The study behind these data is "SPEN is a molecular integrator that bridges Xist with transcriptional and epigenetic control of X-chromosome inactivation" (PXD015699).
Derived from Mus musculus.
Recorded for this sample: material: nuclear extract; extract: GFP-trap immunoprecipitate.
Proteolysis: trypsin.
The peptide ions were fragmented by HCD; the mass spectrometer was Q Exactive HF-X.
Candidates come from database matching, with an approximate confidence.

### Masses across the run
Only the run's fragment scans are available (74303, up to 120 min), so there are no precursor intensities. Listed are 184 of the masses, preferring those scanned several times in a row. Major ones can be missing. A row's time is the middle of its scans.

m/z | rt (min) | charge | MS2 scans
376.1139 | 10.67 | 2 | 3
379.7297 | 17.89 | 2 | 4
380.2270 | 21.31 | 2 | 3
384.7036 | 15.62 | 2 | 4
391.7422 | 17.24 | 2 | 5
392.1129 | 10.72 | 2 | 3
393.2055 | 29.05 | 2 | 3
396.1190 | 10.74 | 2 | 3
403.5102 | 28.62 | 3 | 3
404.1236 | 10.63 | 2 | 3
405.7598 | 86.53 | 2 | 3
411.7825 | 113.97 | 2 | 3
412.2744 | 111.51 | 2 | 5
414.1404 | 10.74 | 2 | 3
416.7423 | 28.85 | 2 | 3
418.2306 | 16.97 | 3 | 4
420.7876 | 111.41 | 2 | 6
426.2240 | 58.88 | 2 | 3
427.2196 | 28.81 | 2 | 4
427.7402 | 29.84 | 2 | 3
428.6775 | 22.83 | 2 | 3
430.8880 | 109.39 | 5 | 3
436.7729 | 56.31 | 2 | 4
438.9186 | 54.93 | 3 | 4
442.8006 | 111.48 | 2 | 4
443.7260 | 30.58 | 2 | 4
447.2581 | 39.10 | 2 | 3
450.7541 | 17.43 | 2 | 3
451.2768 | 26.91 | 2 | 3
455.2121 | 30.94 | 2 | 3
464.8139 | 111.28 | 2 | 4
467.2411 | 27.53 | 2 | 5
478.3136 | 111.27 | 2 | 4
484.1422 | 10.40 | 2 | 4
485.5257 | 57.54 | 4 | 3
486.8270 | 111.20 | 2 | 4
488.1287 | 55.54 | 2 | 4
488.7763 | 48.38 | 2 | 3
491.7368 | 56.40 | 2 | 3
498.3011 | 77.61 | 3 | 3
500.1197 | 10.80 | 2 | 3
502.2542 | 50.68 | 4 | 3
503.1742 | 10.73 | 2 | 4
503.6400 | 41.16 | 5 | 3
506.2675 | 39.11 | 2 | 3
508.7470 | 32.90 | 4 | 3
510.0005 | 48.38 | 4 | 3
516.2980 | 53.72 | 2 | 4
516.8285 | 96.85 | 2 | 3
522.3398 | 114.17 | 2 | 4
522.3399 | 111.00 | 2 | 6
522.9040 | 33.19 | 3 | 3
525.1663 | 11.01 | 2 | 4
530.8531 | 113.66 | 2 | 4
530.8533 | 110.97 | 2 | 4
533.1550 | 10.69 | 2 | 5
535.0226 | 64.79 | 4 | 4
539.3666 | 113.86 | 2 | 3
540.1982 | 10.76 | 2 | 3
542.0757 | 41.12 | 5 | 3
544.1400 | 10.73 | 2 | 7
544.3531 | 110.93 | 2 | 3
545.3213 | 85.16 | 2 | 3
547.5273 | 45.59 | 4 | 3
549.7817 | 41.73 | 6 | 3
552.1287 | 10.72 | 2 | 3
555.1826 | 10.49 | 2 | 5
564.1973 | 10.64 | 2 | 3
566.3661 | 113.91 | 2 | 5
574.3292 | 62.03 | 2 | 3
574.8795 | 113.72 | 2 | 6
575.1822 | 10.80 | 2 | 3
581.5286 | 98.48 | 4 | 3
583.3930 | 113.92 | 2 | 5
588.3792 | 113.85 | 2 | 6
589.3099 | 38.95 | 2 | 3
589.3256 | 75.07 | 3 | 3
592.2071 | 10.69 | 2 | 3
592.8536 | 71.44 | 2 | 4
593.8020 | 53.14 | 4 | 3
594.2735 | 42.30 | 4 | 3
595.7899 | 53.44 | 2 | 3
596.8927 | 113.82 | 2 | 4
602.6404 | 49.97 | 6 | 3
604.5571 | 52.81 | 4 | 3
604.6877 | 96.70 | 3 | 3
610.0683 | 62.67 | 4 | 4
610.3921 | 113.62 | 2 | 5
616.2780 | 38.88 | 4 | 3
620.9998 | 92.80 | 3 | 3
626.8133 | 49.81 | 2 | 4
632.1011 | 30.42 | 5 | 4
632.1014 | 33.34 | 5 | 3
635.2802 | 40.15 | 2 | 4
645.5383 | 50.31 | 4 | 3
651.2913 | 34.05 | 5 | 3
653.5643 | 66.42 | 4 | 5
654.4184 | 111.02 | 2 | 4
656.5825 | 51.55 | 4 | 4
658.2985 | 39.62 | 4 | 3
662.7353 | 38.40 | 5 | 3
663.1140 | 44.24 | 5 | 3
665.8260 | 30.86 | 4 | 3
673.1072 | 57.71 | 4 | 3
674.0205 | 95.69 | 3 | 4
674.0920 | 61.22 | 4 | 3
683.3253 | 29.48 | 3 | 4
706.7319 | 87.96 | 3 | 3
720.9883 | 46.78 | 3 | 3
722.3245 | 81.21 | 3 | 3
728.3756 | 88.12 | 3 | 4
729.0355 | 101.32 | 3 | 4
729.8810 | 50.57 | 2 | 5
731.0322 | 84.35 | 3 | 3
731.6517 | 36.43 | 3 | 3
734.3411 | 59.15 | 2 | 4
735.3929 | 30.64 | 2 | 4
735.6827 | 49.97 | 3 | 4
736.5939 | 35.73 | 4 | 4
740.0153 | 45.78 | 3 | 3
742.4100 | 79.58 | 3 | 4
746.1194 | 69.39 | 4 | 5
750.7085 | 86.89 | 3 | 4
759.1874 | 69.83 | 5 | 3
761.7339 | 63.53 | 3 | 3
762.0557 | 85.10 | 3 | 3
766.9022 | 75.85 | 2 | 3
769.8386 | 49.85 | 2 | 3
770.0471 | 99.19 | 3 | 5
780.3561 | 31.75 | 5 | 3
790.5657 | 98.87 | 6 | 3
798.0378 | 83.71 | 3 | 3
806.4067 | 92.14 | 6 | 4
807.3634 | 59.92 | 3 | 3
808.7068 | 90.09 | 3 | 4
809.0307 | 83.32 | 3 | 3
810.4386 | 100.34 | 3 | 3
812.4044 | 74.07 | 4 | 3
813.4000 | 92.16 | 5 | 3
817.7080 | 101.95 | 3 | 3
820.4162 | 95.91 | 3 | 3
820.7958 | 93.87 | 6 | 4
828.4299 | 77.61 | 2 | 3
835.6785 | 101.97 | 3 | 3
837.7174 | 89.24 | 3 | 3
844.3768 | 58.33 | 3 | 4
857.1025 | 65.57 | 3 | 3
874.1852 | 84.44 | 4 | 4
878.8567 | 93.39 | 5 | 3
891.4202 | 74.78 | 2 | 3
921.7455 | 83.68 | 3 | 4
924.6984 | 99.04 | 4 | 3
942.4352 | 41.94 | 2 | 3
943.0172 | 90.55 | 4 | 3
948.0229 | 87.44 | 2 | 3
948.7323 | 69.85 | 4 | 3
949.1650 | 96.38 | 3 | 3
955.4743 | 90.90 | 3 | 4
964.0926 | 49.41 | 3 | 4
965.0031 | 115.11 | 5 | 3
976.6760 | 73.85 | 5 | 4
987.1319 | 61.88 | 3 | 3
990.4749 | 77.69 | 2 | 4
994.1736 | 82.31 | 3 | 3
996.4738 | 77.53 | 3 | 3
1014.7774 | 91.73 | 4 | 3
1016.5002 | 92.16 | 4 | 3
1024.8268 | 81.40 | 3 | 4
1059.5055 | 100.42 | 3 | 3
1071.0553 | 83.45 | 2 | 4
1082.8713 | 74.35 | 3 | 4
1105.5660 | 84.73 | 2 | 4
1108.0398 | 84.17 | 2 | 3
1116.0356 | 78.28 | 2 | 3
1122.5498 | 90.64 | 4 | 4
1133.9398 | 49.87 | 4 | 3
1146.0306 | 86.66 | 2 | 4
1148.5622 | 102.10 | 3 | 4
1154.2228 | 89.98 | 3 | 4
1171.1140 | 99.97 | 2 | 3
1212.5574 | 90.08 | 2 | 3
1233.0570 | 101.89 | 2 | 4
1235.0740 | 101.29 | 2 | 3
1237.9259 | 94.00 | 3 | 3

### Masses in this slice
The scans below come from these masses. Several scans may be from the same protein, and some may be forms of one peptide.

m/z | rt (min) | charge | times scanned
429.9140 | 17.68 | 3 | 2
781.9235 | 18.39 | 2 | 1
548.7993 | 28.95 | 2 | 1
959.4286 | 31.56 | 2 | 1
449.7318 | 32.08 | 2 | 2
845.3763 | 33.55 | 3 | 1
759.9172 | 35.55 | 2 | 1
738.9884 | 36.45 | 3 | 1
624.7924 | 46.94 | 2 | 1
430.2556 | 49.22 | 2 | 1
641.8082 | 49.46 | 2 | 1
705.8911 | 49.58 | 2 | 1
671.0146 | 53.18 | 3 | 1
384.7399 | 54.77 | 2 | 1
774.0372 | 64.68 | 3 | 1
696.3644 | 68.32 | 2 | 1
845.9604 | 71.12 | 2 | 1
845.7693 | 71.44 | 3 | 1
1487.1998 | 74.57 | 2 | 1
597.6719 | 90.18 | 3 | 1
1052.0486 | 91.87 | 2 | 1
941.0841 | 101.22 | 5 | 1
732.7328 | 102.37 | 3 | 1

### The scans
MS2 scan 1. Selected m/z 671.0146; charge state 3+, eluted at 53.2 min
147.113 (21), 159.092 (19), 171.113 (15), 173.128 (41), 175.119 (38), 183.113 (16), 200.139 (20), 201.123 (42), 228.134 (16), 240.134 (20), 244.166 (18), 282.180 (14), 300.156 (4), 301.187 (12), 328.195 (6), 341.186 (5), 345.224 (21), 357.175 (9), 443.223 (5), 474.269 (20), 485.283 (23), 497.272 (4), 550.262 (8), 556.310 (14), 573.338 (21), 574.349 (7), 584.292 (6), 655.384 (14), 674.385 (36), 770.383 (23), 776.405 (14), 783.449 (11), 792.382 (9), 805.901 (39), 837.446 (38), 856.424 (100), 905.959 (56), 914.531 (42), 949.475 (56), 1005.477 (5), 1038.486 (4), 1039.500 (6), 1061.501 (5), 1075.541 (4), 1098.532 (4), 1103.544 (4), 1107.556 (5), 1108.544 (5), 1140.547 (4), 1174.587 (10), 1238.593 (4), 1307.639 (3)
Putative IDs:
1. LSVTATRENMAYTVEGIR: high
Protein: Cytochrome b-c1 complex subunit 2, mitochondrial (Uqcrc2, Q9DB77)
Matched peaks: 175.119 (y1); 345.224 (y3); 474.269 (y4); 573.338 (y5); 674.385 (y6); 837.446 (y7); 770.383 (y13²⁺); 805.901 (y14²⁺); 856.424 (y15²⁺); 905.959 (y16²⁺); 949.475 (y17²⁺); 201.123 (b2); 1103.544 (b10); 1174.587 (b11); 328.195 (y3-NH3); 556.310 (y5-NH3); 183.113 (b2-H2O); 282.180 (b3-H2O); 173.128 (a2); 171.113 (GI internal); 300.156 (EGI internal)

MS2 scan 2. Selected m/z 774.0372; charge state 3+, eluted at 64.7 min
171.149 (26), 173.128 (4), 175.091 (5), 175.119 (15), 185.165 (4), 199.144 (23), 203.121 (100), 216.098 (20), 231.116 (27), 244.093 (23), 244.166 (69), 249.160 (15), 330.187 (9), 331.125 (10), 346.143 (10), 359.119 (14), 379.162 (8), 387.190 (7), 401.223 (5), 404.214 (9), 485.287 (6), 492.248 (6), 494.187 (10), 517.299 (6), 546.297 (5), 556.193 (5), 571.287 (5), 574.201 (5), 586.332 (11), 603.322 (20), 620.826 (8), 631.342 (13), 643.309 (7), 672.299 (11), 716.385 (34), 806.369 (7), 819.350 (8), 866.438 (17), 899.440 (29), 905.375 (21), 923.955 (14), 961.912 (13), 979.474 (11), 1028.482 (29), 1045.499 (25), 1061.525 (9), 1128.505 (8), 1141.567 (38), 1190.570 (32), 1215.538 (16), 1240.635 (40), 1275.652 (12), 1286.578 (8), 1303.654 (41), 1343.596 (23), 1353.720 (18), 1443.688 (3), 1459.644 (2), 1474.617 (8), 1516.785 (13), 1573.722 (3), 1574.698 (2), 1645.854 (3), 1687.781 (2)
Putative IDs:
1. VMDQDSQYIVLEHMNIQEK: high
Protein: Uncharacterized protein (Q5U4H1)
Matched peaks: 404.214 (y3); 517.299 (y4); 631.342 (y5); 899.440 (y7); 1028.482 (y8); 1141.567 (y9); 571.287 (y9²⁺); 1240.635 (y10); 620.826 (y10²⁺); 1353.720 (y11); 1516.785 (y12); 866.438 (y14²⁺); 923.955 (y15²⁺); 1045.499 (y17²⁺); 231.116 (b2); 346.143 (b3); 387.190 (y3-NH3); 979.474 (y16-NH3²⁺); 203.121 (a2); 216.098 (SQ internal); 244.093 (DQ internal); 331.125 (QDS internal); 359.119 (DQD internal); 379.162 (SQY internal); 492.248 (SQYI internal); 494.187 (DSQY internal)

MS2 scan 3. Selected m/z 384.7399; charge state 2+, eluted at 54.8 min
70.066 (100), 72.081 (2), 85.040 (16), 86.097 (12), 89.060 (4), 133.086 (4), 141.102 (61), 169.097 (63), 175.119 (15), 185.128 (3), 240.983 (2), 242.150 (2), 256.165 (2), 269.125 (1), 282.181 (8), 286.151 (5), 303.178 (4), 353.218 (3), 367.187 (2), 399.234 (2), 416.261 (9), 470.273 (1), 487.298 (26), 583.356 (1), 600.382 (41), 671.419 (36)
Putative IDs:
1. APLALQR: fairly high
Protein: Protein DENND6B (Dennd6b, Q9D9V7)
Matched peaks: 175.119 (y1); 303.178 (y2); 416.261 (y3); 487.298 (y4); 600.382 (y5); 169.097 (b2); 282.181 (b3); 353.218 (b4); 286.151 (y2-NH3); 399.234 (y3-NH3); 470.273 (y4-NH3); 583.356 (y5-NH3); 141.102 (a2); 185.128 (LA internal); 242.150 (LQ internal); 70.066 (imm P); 86.097 (imm L/I)

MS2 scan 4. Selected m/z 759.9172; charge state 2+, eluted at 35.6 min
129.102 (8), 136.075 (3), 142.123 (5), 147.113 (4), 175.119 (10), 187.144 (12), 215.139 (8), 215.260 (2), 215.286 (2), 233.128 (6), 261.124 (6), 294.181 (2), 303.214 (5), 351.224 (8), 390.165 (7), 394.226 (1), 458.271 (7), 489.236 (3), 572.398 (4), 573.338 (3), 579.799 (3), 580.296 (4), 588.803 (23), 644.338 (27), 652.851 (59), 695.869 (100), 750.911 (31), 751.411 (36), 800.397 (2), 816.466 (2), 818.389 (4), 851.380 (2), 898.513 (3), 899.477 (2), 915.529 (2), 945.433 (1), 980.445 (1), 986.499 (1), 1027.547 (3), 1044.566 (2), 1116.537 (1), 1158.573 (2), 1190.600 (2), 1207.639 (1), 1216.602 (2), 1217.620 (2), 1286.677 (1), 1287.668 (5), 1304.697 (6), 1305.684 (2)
Putative IDs:
1. LTPYEVDELRRK: high
Protein: Probable ATP-dependent RNA helicase DDX17 (Ddx17, Q501J6)
Matched peaks: 147.113 (y1); 303.214 (y2); 572.398 (y4); 816.466 (y6); 915.529 (y7); 458.271 (y7²⁺); 1044.566 (y8); 1207.639 (y9); 1304.697 (y10); 652.851 (y10²⁺); 215.139 (b2); 818.389 (b7); 1216.602 (b10); 129.102 (y1-H2O); 898.513 (y7-NH3); 1027.547 (y8-NH3); 1190.600 (y9-NH3); 1286.677 (y10-H2O); 1287.668 (y10-NH3); 644.338 (y10-NH3²⁺); 294.181 (b3-H2O); 187.144 (a2); 750.911 (parent-H2O²⁺); 751.411 (parent-NH3²⁺); 233.128 (PY-CO internal); 261.124 (PY internal); 390.165 (PYE internal); 489.236 (PYEV internal); 136.075 (imm Y)

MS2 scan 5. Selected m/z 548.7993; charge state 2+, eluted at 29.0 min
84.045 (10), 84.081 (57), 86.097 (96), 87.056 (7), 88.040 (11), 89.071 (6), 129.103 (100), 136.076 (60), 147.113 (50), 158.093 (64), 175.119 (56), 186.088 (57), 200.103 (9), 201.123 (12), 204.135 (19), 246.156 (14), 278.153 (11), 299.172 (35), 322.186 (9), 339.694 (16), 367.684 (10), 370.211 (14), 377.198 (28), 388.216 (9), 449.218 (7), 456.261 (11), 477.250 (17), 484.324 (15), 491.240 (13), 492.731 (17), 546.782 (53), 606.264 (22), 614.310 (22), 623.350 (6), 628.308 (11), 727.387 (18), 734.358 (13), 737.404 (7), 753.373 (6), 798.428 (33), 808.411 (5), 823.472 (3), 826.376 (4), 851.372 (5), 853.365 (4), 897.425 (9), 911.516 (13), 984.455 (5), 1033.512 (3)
Putative IDs:
1. NALALHAQMK: high
Protein: KAT8 regulatory NSL complex subunit 2 (Kansl2, Q8BQR4)
Matched peaks: 147.113 (y1); 278.153 (y2); 477.250 (y4); 614.310 (y5); 727.387 (y6); 798.428 (y7); 911.516 (y8); 456.261 (y8²⁺); 186.088 (b2); 299.172 (b3); 370.211 (b4); 129.103 (y1-H2O); 87.056 (a1); 158.093 (a2); 200.103 (AQ internal); 322.186 (ALH internal); 84.045 (imm Q-NH3); 84.081 (imm K-NH3); 86.097 (imm L/I)

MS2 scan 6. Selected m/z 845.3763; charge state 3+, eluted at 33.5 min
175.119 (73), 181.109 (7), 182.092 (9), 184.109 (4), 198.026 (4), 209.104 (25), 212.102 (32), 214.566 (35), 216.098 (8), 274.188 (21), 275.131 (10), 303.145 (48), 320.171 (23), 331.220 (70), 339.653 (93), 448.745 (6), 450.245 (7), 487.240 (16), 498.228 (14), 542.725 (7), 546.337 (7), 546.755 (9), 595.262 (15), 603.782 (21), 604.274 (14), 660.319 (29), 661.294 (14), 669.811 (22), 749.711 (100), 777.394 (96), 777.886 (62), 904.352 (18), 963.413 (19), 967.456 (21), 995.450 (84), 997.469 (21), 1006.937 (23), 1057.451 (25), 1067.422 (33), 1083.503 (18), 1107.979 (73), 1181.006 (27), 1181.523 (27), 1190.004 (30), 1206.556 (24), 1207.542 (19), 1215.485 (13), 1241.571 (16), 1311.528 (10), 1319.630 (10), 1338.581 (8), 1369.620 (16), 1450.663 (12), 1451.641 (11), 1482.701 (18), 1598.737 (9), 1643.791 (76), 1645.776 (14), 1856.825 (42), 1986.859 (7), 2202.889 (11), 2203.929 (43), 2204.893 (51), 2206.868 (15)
Putative IDs:
1. YRTTSSANNPNLMYQDECDRR: high
Protein: Probable ATP-dependent RNA helicase DDX17 (Ddx17, Q501J6)
Matched peaks: 175.119 (y1); 331.220 (y2); 275.131 (y4²⁺); 339.653 (y5²⁺); 542.725 (y8²⁺); 1215.485 (y9); 963.413 (y16²⁺); 1006.937 (y17²⁺); 1057.451 (y18²⁺); 1107.979 (y19²⁺); 320.171 (b2); 995.450 (b9); 498.228 (b9²⁺); 546.755 (b10²⁺); 1206.556 (b11); 603.782 (b11²⁺); 1319.630 (b12); 660.319 (b12²⁺); 1450.663 (b13); 1856.825 (b16); 904.352 (y7-NH3); 1067.422 (y8-NH3); 1311.528 (y10-NH3); 303.145 (b2-NH3); 595.262 (b11-NH3²⁺); 967.456 (a9); 184.109 (NP-CO internal); 212.102 (NP internal)

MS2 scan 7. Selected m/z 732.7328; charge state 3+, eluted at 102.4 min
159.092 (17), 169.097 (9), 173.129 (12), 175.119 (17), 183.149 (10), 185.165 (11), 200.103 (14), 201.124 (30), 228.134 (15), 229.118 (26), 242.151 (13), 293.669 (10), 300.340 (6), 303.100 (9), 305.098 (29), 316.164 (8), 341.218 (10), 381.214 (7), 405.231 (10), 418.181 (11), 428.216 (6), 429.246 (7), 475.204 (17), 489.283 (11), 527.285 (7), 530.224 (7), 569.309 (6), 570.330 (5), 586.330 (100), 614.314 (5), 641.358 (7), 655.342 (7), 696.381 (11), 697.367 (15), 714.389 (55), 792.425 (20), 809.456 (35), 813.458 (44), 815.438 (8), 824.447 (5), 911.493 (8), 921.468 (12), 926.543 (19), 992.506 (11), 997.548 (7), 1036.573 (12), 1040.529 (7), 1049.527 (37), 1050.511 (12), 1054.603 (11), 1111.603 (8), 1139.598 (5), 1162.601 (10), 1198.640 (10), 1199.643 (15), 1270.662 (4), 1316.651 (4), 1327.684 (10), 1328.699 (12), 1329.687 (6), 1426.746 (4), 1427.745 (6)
Putative IDs:
1. AAVSAGIIGWAYGGIPAFIYAK: fairly high
Protein: Complex I assembly factor TIMMDC1, mitochondrial (Timmdc1, Q8BUY5)
Matched peaks: 381.214 (y3); 641.358 (y5); 809.456 (y7); 405.231 (y7²⁺); 1036.573 (y10); 1199.643 (y11); 1270.662 (y12); 242.151 (b3); 570.330 (b7); 997.548 (b11); 201.124 (y2-NH3); 792.425 (y7-NH3); 228.134 (GGI internal); 316.164 (PAF internal); 341.218 (GIIG internal); 429.246 (IPAF internal); 159.092 (imm W)

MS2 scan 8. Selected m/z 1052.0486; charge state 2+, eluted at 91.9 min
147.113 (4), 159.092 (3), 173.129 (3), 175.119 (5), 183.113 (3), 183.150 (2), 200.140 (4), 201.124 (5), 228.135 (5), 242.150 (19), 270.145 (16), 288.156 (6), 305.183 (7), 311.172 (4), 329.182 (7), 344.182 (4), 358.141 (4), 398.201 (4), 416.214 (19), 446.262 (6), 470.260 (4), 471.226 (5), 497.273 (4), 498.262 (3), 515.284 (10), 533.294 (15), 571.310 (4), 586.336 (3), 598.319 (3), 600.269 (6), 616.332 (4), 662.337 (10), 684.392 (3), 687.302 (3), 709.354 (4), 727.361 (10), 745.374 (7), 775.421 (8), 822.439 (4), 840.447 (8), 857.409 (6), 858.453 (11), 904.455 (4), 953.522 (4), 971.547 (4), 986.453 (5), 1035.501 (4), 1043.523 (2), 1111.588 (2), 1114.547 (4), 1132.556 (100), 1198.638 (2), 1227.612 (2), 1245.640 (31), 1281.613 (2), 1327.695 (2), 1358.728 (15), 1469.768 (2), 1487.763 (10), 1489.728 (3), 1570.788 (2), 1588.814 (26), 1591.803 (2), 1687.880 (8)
Putative IDs:
1. SSLQVTELLPMEIESGLEK: high
Protein: Complex I assembly factor TIMMDC1, mitochondrial (Timmdc1, Q8BUY5)
Matched peaks: 147.113 (y1); 446.262 (y4); 533.294 (y5); 662.337 (y6); 775.421 (y7); 904.455 (y8); 1035.501 (y9); 1132.556 (y10); 1245.640 (y11); 1358.728 (y12); 1487.763 (y13); 1588.814 (y14); 1687.880 (y15); 288.156 (b3); 416.214 (b4); 515.284 (b5); 616.332 (b6); 745.374 (b7); 858.453 (b8); 971.547 (b9); 1570.788 (b14); 1114.547 (y10-H2O); 1469.768 (y13-H2O); 270.145 (b3-H2O); 398.201 (b4-H2O); 497.273 (b5-H2O); 498.262 (b5-NH3); 598.319 (b6-H2O); 727.361 (b7-H2O); 840.447 (b8-H2O); 953.522 (b9-H2O); 173.129 (SL-CO internal); 183.113 (SL-H2O internal); 200.140 (QV-CO internal); 201.124 (SL internal); 228.135 (QV internal); 242.150 (LQ internal); 311.172 (SLQ-H2O internal); 329.182 (SLQ internal); 344.182 (TEL internal); 358.141 (PME internal); 471.226 (LPME internal); 600.269 (PMEIE internal); 687.302 (PMEIES internal)

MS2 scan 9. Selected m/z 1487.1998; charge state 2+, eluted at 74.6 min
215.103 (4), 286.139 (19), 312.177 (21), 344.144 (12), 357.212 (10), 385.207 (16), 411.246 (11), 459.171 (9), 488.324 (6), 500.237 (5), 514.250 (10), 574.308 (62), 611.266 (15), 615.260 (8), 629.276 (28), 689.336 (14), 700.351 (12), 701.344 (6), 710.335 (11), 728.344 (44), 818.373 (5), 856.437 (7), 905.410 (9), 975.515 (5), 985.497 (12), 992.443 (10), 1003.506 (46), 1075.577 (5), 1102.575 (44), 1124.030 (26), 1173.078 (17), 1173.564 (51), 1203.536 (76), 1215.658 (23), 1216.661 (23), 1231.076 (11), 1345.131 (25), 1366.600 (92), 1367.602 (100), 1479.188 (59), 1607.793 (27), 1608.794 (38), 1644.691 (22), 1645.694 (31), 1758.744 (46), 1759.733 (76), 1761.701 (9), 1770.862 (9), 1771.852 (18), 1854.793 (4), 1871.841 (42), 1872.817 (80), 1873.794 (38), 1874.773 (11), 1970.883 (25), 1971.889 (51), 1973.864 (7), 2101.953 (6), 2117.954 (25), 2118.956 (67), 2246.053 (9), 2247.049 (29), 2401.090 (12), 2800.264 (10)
Putative IDs:
1. GLDVEDVKFVINYDYPNSSEDYVHR: high
Protein: Probable ATP-dependent RNA helicase DDX17 (Ddx17, Q501J6)
Matched peaks: 312.177 (y2); 411.246 (y3); 574.308 (y4); 689.336 (y5); 818.373 (y6); 905.410 (y7); 992.443 (y8); 1203.536 (y10); 1366.600 (y11); 1644.691 (y13); 1758.744 (y14); 1970.883 (y16); 2117.954 (y17); 2246.053 (y18); 286.139 (b3); 385.207 (b4); 514.250 (b5); 629.276 (b6); 728.344 (b7); 856.437 (b8); 1003.506 (b9); 1102.575 (b10); 1215.658 (b11); 1607.793 (b14); 1770.862 (b15); 1854.793 (y15-NH3); 611.266 (b6-H2O); 710.335 (b7-H2O); 985.497 (b9-H2O); 357.212 (a4); 700.351 (a7); 975.515 (a9); 215.103 (DV internal); 344.144 (DVE internal); 459.171 (DVED internal); 488.324 (KFVI internal); 1216.661 (b11+i); 1367.602 (y11+i); 1608.794 (b14+i); 1645.694 (y13+i); 1759.733 (y14+i); 1771.852 (b15+i); 1971.889 (y16+i)

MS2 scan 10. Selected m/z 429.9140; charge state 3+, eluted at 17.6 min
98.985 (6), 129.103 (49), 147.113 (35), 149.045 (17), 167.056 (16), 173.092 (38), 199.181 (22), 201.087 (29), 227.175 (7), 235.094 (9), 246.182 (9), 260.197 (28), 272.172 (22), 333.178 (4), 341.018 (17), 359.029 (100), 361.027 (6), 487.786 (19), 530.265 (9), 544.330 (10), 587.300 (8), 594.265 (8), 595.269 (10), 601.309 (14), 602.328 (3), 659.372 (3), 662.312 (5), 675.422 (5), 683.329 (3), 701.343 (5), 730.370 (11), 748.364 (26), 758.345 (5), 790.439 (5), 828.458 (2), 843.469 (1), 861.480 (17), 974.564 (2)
Putative IDs:
1. AEIIADKQSGKK: high
Protein: Heterogeneous nuclear ribonucleoprotein A0 (Hnrnpa0, Q9CX86)
Matched peaks: 147.113 (y1); 675.422 (y6); 790.439 (y7); 861.480 (y8); 974.564 (y9); 487.786 (y9²⁺); 544.330 (y10²⁺); 201.087 (b2); 129.103 (y1-H2O); 843.469 (y8-H2O); 173.092 (a2)

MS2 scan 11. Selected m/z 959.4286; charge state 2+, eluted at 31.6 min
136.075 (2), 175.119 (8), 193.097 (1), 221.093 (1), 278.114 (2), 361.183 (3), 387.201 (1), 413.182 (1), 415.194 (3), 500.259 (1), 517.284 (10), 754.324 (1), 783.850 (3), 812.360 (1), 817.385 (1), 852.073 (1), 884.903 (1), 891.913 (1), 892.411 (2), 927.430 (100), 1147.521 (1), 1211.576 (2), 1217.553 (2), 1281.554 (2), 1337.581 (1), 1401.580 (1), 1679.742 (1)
Putative IDs:
1. GYGYGQGAGTLNM[Oxidation]DRGER: fairly high
Protein: Cysteine and glycine-rich protein 2 (Csrp2, P97314)
Matched peaks: 175.119 (y1); 361.183 (y3); 517.284 (y4); 221.093 (b2); 278.114 (b3); 754.324 (b8); 1401.580 (b14); 500.259 (y4-NH3); 1147.521 (y10-NH3); 812.360 (y15-NH3²⁺); 1679.742 (y16-H2O); 1337.581 (b14-CH4SO); 193.097 (a2); 927.430 (parent-CH4SO²⁺); 136.075 (imm Y)

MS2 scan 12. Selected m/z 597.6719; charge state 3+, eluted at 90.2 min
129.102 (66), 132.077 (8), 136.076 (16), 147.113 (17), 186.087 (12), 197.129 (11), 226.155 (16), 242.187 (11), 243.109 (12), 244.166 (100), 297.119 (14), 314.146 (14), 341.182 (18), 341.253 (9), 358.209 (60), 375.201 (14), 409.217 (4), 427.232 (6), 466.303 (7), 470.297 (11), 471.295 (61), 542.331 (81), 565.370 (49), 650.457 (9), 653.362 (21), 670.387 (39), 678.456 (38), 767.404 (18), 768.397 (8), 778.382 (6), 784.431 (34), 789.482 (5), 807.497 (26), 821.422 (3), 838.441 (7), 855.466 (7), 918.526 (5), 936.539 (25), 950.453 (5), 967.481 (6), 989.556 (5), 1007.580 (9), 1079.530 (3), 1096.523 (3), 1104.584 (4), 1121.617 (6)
Putative IDs:
1. [Glu->pyro-Glu]-ELIKVLEEANQAINPK: low
Protein: Probable ATP-dependent RNA helicase DDX17 (Ddx17, Q501J6), if the peptide is right
Matched peaks: 147.113 (y1); 244.166 (y2); 358.209 (y3); 471.295 (y4); 542.331 (y5); 670.387 (y6); 784.431 (y7); 855.466 (y8); 466.303 (b4); 565.370 (b5); 678.456 (b6); 807.497 (b7); 936.539 (b8); 1007.580 (b9); 1121.617 (b10); 129.102 (y1-H2O); 226.155 (y2-H2O); 341.182 (y3-NH3); 653.362 (y6-NH3); 767.404 (y7-NH3); 838.441 (y8-NH3); 967.481 (y9-NH3); 1096.523 (y10-NH3); 789.482 (b7-H2O); 918.526 (b8-H2O); 1104.584 (b10-NH3); 197.129 (a2); 650.457 (a6); 186.087 (AN internal); 242.187 (IK internal); 243.109 (NQ internal); 314.146 (ANQ internal); 341.253 (IKV internal); 427.232 (NQAI internal); 470.297 (KVLE internal)

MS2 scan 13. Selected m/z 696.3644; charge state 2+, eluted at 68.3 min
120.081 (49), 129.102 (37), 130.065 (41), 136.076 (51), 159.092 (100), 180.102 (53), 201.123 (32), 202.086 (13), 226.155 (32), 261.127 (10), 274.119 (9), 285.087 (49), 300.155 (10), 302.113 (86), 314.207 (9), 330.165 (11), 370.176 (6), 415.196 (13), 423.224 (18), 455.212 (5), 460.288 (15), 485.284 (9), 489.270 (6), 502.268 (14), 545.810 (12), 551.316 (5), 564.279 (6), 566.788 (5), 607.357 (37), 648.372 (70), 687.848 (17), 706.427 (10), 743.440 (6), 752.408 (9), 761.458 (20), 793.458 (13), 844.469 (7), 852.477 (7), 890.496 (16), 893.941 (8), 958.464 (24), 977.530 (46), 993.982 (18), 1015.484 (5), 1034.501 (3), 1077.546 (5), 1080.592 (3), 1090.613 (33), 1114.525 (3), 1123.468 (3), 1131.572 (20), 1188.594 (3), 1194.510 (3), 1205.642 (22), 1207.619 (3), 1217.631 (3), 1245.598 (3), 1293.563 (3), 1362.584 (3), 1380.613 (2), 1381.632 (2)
Putative IDs:
1. WDLSELPKFEK: high
Protein: Probable ATP-dependent RNA helicase DDX17 (Ddx17, Q501J6)
Matched peaks: 423.224 (y3); 551.316 (y4); 648.372 (y5); 761.458 (y6); 890.496 (y7); 977.530 (y8); 489.270 (y8²⁺); 1090.613 (y9); 545.810 (y9²⁺); 1205.642 (y10); 302.113 (b2); 415.196 (b3); 129.102 (y1-H2O); 743.440 (y6-H2O); 274.119 (a2); 687.848 (parent-NH3²⁺); 201.123 (LS internal); 226.155 (PK internal); 330.165 (LSE internal); 502.268 (PKFE internal); 120.081 (imm F); 159.092 (imm W)

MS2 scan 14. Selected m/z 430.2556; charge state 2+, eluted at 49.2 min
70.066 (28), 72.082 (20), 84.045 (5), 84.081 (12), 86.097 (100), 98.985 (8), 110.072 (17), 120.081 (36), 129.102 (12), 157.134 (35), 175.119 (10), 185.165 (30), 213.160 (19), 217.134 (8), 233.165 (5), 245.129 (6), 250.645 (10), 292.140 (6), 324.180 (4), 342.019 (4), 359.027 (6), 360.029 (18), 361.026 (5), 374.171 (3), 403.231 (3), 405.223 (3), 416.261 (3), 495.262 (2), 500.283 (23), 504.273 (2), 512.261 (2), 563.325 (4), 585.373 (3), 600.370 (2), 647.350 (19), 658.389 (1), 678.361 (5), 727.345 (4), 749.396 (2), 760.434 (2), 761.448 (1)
Putative IDs:
1. VLFPVER: fairly high
Protein: Ubiquitin carboxyl-terminal hydrolase 36 (Usp36, B1AQJ2)
Matched peaks: 175.119 (y1); 403.231 (y3); 500.283 (y4); 250.645 (y4²⁺); 647.350 (y5); 324.180 (y5²⁺); 760.434 (y6); 213.160 (b2); 185.165 (a2); 217.134 (FP-CO internal); 245.129 (FP internal); 70.066 (imm P); 72.082 (imm V); 84.045 (imm E-H2O); 86.097 (imm L/I); 120.081 (imm F)

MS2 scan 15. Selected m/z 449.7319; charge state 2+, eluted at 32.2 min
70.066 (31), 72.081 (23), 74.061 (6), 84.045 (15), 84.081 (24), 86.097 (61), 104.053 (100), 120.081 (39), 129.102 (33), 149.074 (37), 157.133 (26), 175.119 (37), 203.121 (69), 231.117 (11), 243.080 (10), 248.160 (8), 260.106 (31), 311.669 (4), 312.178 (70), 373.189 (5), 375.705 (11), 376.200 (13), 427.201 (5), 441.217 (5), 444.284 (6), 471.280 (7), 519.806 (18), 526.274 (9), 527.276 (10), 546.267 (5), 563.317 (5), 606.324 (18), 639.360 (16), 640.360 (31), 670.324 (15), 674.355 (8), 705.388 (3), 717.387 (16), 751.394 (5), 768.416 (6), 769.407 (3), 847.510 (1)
Putative IDs:
1. MQLVDHR: high
Protein: Probable ATP-dependent RNA helicase DDX17 (Ddx17, Q501J6)
Matched peaks: 175.119 (y1); 312.178 (y2); 427.201 (y3); 526.274 (y4); 639.360 (y5); 260.106 (b2); 373.189 (b3); 311.669 (y5-NH3²⁺); 243.080 (b2-NH3); 441.217 (parent-NH3²⁺); 72.081 (imm V); 84.045 (imm Q-NH3); 86.097 (imm L/I); 104.053 (imm M)

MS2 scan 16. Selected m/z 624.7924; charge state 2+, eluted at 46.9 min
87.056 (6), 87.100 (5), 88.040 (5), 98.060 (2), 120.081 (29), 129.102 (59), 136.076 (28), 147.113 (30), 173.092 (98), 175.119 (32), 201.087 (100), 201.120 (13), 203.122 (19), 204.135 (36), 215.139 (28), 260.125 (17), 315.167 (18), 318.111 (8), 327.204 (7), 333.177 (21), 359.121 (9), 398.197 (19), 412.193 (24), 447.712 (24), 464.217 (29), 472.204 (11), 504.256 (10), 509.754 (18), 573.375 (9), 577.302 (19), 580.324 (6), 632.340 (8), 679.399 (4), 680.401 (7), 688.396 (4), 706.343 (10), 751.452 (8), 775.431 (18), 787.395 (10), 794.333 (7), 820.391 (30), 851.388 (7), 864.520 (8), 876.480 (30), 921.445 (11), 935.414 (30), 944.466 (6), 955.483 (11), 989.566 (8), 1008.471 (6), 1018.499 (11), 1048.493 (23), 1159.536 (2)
Putative IDs:
1. AELDNELMEGK: high
Protein: Serine/threonine-protein kinase PRP4 homolog (Prp4k, Q61136)
Matched peaks: 147.113 (y1); 204.135 (y2); 333.177 (y3); 464.217 (y4); 577.302 (y5); 706.343 (y6); 820.391 (y7); 935.414 (y8); 1048.493 (y9); 201.087 (b2); 129.102 (y1-H2O); 315.167 (y3-H2O); 1159.536 (y10-H2O); 173.092 (a2); 318.111 (MEG internal); 359.121 (DNE internal); 472.204 (ELDN internal); 87.056 (imm N); 88.040 (imm D)

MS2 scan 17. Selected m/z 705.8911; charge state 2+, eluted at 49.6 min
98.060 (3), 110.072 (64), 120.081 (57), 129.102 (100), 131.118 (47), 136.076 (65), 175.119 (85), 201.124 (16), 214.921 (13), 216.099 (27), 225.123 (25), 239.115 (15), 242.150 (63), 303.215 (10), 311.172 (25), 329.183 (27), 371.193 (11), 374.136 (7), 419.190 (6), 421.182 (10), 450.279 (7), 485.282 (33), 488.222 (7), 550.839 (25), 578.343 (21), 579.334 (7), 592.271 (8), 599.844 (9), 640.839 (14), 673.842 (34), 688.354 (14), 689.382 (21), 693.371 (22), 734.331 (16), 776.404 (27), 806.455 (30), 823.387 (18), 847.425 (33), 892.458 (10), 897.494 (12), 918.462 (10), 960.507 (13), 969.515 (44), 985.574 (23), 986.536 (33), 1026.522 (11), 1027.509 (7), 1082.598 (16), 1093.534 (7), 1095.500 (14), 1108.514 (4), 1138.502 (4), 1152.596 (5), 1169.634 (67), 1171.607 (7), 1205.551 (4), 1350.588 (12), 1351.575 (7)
Putative IDs:
1. LQSLYIDQFKR: high
Protein: KAT8 regulatory NSL complex subunit 2 (Kansl2, Q8BQR4)
Matched peaks: 175.119 (y1); 303.215 (y2); 450.279 (y3); 578.343 (y4); 693.371 (y5); 806.455 (y6); 969.515 (y7); 1082.598 (y8); 1169.634 (y9); 242.150 (b2); 329.183 (b3); 1152.596 (y9-NH3); 640.839 (y10-NH3²⁺); 225.123 (b2-NH3); 311.172 (b3-H2O); 201.124 (SL internal); 216.099 (QS internal); 120.081 (imm F); 136.076 (imm Y)

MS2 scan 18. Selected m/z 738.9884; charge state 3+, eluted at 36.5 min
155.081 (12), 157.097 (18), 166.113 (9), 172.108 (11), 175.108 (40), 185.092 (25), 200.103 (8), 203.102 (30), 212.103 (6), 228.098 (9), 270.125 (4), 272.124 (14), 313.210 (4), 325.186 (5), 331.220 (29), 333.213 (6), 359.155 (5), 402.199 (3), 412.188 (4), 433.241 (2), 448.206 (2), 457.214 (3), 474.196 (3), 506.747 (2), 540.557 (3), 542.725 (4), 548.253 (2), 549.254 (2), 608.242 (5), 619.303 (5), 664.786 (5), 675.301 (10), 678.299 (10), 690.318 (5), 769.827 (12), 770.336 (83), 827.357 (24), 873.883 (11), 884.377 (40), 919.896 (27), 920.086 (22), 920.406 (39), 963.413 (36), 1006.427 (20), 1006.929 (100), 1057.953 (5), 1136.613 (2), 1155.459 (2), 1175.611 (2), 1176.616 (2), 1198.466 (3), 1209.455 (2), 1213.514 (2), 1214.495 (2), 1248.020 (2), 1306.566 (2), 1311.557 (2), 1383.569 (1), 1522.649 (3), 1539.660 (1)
Against scan 6, this peptide measures about 319.16 Da lighter. Recurring here: that scan's y2, y8²⁺, y16²⁺ and y17²⁺.
Putative IDs:
1. TTSSANNPNLMYQDECDRR: high
Protein: Probable ATP-dependent RNA helicase DDX17 (Ddx17, Q501J6)
Matched peaks: 331.220 (y2); 166.113 (y2²⁺); 549.254 (y4); 678.299 (y5); 542.725 (y8²⁺); 608.242 (y9²⁺); 664.786 (y10²⁺); 1539.660 (y12); 770.336 (y12²⁺); 827.357 (y13²⁺); 884.377 (y14²⁺); 919.896 (y15²⁺); 963.413 (y16²⁺); 1006.929 (y17²⁺); 203.102 (b2); 448.206 (b5); 313.210 (y2-H2O); 1198.466 (y9-NH3); 1522.649 (y12-NH3); 185.092 (b2-H2O); 272.124 (b3-H2O); 359.155 (b4-H2O); 175.108 (a2); 212.103 (NP internal); 325.186 (PNL internal)

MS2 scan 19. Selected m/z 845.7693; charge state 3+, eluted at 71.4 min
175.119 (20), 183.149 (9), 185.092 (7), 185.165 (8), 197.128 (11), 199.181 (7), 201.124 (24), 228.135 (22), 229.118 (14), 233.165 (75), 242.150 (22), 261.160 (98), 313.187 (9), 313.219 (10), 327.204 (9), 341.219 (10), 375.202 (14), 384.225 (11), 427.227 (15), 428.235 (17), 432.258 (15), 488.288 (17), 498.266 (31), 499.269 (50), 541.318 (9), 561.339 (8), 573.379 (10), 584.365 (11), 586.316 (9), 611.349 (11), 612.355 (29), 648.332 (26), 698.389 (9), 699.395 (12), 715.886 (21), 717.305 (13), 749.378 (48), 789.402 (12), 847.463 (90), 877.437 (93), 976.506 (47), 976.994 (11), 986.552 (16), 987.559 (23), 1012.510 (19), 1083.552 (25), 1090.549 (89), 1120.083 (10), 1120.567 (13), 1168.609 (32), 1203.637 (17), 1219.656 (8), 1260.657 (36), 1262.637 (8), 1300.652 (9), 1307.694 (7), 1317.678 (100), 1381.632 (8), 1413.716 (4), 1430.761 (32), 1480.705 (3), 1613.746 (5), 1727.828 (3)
Putative IDs:
1. [Acetyl]-ENSQLCKLFIGGLNVQTSESGLR: fairly high
2. ENSQLCK[Acetyl]LFIGGLNVQTSESGLR: very low
Protein: Heterogeneous nuclear ribonucleoprotein A0 (Hnrnpa0, Q9CX86)
Matched peaks, taking the likeliest candidate: 175.119 (y1); 432.258 (y4); 648.332 (y6); 749.378 (y7); 877.437 (y8); 976.506 (y9); 1090.549 (y10); 1203.637 (y11); 1260.657 (y12); 1317.678 (y13); 1430.761 (y14); 715.886 (y14²⁺); 1300.652 (y13-NH3); 228.135 (IGG internal); 327.204 (LNV internal); 341.219 (IGGL internal); 375.202 (FIGG internal); 384.225 (GLNV internal)

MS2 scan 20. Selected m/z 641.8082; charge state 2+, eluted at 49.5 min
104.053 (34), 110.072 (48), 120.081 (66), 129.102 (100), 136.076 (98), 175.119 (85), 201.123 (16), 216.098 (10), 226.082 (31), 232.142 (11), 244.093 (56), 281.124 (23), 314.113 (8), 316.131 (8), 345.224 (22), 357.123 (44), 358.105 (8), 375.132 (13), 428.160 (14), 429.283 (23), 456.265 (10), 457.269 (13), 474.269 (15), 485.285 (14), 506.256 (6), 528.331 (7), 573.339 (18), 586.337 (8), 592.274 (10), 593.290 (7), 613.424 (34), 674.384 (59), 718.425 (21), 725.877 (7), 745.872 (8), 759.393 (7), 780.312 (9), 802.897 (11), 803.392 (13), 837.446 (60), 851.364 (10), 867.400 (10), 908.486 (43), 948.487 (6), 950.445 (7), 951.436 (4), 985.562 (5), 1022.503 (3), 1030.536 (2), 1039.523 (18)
Relative to scan 1, this peptide measures about 728.42 Da lighter. Recurring here: scan 1's y1, y3, y4, y5, y6 and y7. Moved by the same mass: that scan's b10 to 375.132 (b3 here).
Putative IDs:
1. ENMAYTVEGIR: high
Protein: Cytochrome b-c1 complex subunit 2, mitochondrial (Uqcrc2, Q9DB77)
Matched peaks: 175.119 (y1); 345.224 (y3); 474.269 (y4); 573.339 (y5); 674.384 (y6); 837.446 (y7); 908.486 (y8); 1039.523 (y9); 244.093 (b2); 375.132 (b3); 1022.503 (y9-NH3); 226.082 (b2-H2O); 357.123 (b3-H2O); 358.105 (b3-NH3); 428.160 (b4-H2O); 216.098 (a2); 201.123 (TV internal); 104.053 (imm M); 136.076 (imm Y)

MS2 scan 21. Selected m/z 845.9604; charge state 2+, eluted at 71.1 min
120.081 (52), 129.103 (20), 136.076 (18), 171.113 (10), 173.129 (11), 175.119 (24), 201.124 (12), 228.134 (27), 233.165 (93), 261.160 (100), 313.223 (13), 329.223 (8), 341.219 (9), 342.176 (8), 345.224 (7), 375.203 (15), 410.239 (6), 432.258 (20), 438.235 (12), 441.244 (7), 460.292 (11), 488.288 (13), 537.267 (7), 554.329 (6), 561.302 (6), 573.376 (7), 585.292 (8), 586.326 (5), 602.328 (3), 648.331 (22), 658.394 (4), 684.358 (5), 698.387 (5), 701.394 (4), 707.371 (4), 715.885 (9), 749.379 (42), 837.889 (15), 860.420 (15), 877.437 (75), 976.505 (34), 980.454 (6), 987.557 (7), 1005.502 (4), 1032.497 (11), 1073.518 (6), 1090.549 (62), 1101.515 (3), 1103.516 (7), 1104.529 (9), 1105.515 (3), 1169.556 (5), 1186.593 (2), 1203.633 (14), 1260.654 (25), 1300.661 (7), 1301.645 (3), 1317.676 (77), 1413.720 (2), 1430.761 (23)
Relative to scan 19, the neutral mass is about 844.38 Da lighter. Shared peaks include that scan's y8, y9, y10, y11, y12, y13, y14 and y14²⁺.
Putative IDs:
1. LFIGGLNVQTSESGLR: high
Protein: Heterogeneous nuclear ribonucleoprotein A0 (Hnrnpa0, Q9CX86)
Matched peaks: 175.119 (y1); 345.224 (y3); 432.258 (y4); 561.302 (y5); 648.331 (y6); 749.379 (y7); 877.437 (y8); 976.505 (y9); 1090.549 (y10); 1203.633 (y11); 1260.654 (y12); 1317.676 (y13); 1430.761 (y14); 715.885 (y14²⁺); 261.160 (b2); 488.288 (b5); 860.420 (y8-NH3); 1073.518 (y10-NH3); 537.267 (y10-NH3²⁺); 1300.661 (y13-NH3); 707.371 (y14-NH3²⁺); 698.387 (b7-NH3); 233.165 (a2); 460.292 (a5); 171.113 (IG internal); 228.134 (LN internal); 341.219 (IGGL internal); 342.176 (NVQ internal); 375.203 (FIGG internal); 120.081 (imm F)

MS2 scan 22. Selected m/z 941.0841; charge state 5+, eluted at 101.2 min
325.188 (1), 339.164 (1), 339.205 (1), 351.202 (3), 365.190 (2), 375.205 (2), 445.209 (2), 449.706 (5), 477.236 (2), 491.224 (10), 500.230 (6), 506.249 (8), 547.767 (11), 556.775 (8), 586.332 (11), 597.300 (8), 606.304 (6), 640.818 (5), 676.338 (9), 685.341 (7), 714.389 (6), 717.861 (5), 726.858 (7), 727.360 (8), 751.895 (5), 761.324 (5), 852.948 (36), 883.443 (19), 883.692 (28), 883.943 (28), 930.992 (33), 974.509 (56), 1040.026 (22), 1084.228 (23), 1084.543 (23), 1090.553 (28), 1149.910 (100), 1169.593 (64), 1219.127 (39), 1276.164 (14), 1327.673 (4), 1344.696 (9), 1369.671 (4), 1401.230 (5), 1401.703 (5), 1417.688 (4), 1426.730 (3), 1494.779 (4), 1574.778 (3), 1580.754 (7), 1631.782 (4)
Putative IDs: unknown

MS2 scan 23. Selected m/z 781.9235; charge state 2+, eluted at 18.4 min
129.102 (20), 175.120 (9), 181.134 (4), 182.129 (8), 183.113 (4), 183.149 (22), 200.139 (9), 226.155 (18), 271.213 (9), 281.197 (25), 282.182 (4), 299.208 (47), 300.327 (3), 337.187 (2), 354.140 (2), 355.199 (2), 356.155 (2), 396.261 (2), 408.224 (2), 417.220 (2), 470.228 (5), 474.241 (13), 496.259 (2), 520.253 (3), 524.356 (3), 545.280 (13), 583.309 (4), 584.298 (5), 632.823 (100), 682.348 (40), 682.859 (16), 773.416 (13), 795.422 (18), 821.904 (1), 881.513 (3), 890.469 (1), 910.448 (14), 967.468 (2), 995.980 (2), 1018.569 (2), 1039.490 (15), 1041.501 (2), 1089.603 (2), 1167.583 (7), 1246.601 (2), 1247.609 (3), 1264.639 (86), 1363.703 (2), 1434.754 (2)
Putative IDs:
1. KAVPKEDIHAGGGGAR: high
Protein: Heterogeneous nuclear ribonucleoprotein A0 (Hnrnpa0, Q9CX86)
Matched peaks: 175.120 (y1); 417.220 (y5); 474.241 (y6); 545.280 (y7); 795.422 (y9); 910.448 (y10); 1039.490 (y11); 520.253 (y11²⁺); 1167.583 (y12); 584.298 (y12²⁺); 1264.639 (y13); 632.823 (y13²⁺); 1363.703 (y14); 1434.754 (y15); 200.139 (b2); 299.208 (b3); 396.261 (b4); 524.356 (b5); 881.513 (b8); 1018.569 (b9); 1089.603 (b10); 1247.609 (y13-NH3); 182.129 (b2-H2O); 183.113 (b2-NH3); 281.197 (b3-H2O); 282.182 (b3-NH3); 271.213 (a3); 773.416 (parent-NH3²⁺); 226.155 (PK internal); 337.187 (PKE-H2O internal); 355.199 (PKE internal); 470.228 (PKED internal); 583.309 (PKEDI internal)

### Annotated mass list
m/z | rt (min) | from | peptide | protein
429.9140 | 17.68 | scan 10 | AEIIADKQSGKK | Hnrnpa0
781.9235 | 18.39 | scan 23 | KAVPKEDIHAGGGGAR | Hnrnpa0
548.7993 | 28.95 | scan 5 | NALALHAQMK | Kansl2
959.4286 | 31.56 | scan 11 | GYGYGQGAGTLNM[Oxidation]DRGER | Csrp2
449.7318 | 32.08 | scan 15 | MQLVDHR | Ddx17
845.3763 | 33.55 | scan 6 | YRTTSSANNPNLMYQDECDRR | Ddx17
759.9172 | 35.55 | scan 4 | LTPYEVDELRRK | Ddx17
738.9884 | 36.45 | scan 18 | TTSSANNPNLMYQDECDRR | Ddx17
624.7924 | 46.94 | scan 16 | AELDNELMEGK | Prp4k
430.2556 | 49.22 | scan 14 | VLFPVER | Usp36
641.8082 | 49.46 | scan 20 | ENMAYTVEGIR | Uqcrc2
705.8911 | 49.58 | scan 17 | LQSLYIDQFKR | Kansl2
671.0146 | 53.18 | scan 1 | LSVTATRENMAYTVEGIR | Uqcrc2
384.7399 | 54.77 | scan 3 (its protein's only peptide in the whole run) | APLALQR | Dennd6b (rests on one peptide)
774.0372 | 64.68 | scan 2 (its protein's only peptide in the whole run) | VMDQDSQYIVLEHMNIQEK | Uncharacterized protein (Q5U4H1) (rests on one peptide)
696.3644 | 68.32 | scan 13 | WDLSELPKFEK | Ddx17
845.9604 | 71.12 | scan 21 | LFIGGLNVQTSESGLR | Hnrnpa0
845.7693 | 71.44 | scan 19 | [Acetyl]-ENSQLCKLFIGGLNVQTSESGLR (site uncertain) | Hnrnpa0
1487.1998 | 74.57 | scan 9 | GLDVEDVKFVINYDYPNSSEDYVHR | Ddx17
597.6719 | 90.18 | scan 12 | [Glu->pyro-Glu]-ELIKVLEEANQAINPK (uncertain) | Ddx17, if the peptide is right
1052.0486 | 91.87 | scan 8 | SSLQVTELLPMEIESGLEK | Timmdc1
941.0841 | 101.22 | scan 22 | not assigned | -
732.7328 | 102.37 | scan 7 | AAVSAGIIGWAYGGIPAFIYAK | Timmdc1

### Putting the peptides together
- Scans 1 and 20: 2 peptides of Cytochrome b-c1 complex subunit 2, mitochondrial (Uqcrc2, Q9DB77). These scans cover residues 110-127 of its 453 residues.
- Scans 4, 6, 9, 13, 15 and 18: 6 peptides of Probable ATP-dependent RNA helicase DDX17 (Ddx17, Q501J6). These scans cover residues 43-53, 65-76, 402-426, 470-476 and 488-508 of its 650 residues. Scan 12 may belong here too.
- Scans 5 and 17: 2 peptides of KAT8 regulatory NSL complex subunit 2 (Kansl2, Q8BQR4). These scans cover residues 95-104 and 203-213 of its 486 residues.
- Scans 7 and 8: 2 peptides of Complex I assembly factor TIMMDC1, mitochondrial (Timmdc1, Q8BUY5). These scans cover residues 80-101 and 238-256 of its 285 residues.
- Scans 10, 19, 21 and 23: 4 peptides of Heterogeneous nuclear ribonucleoprotein A0 (Hnrnpa0, Q9CX86). These scans cover residues 2-24, 127-138 and 172-187 of its 305 residues.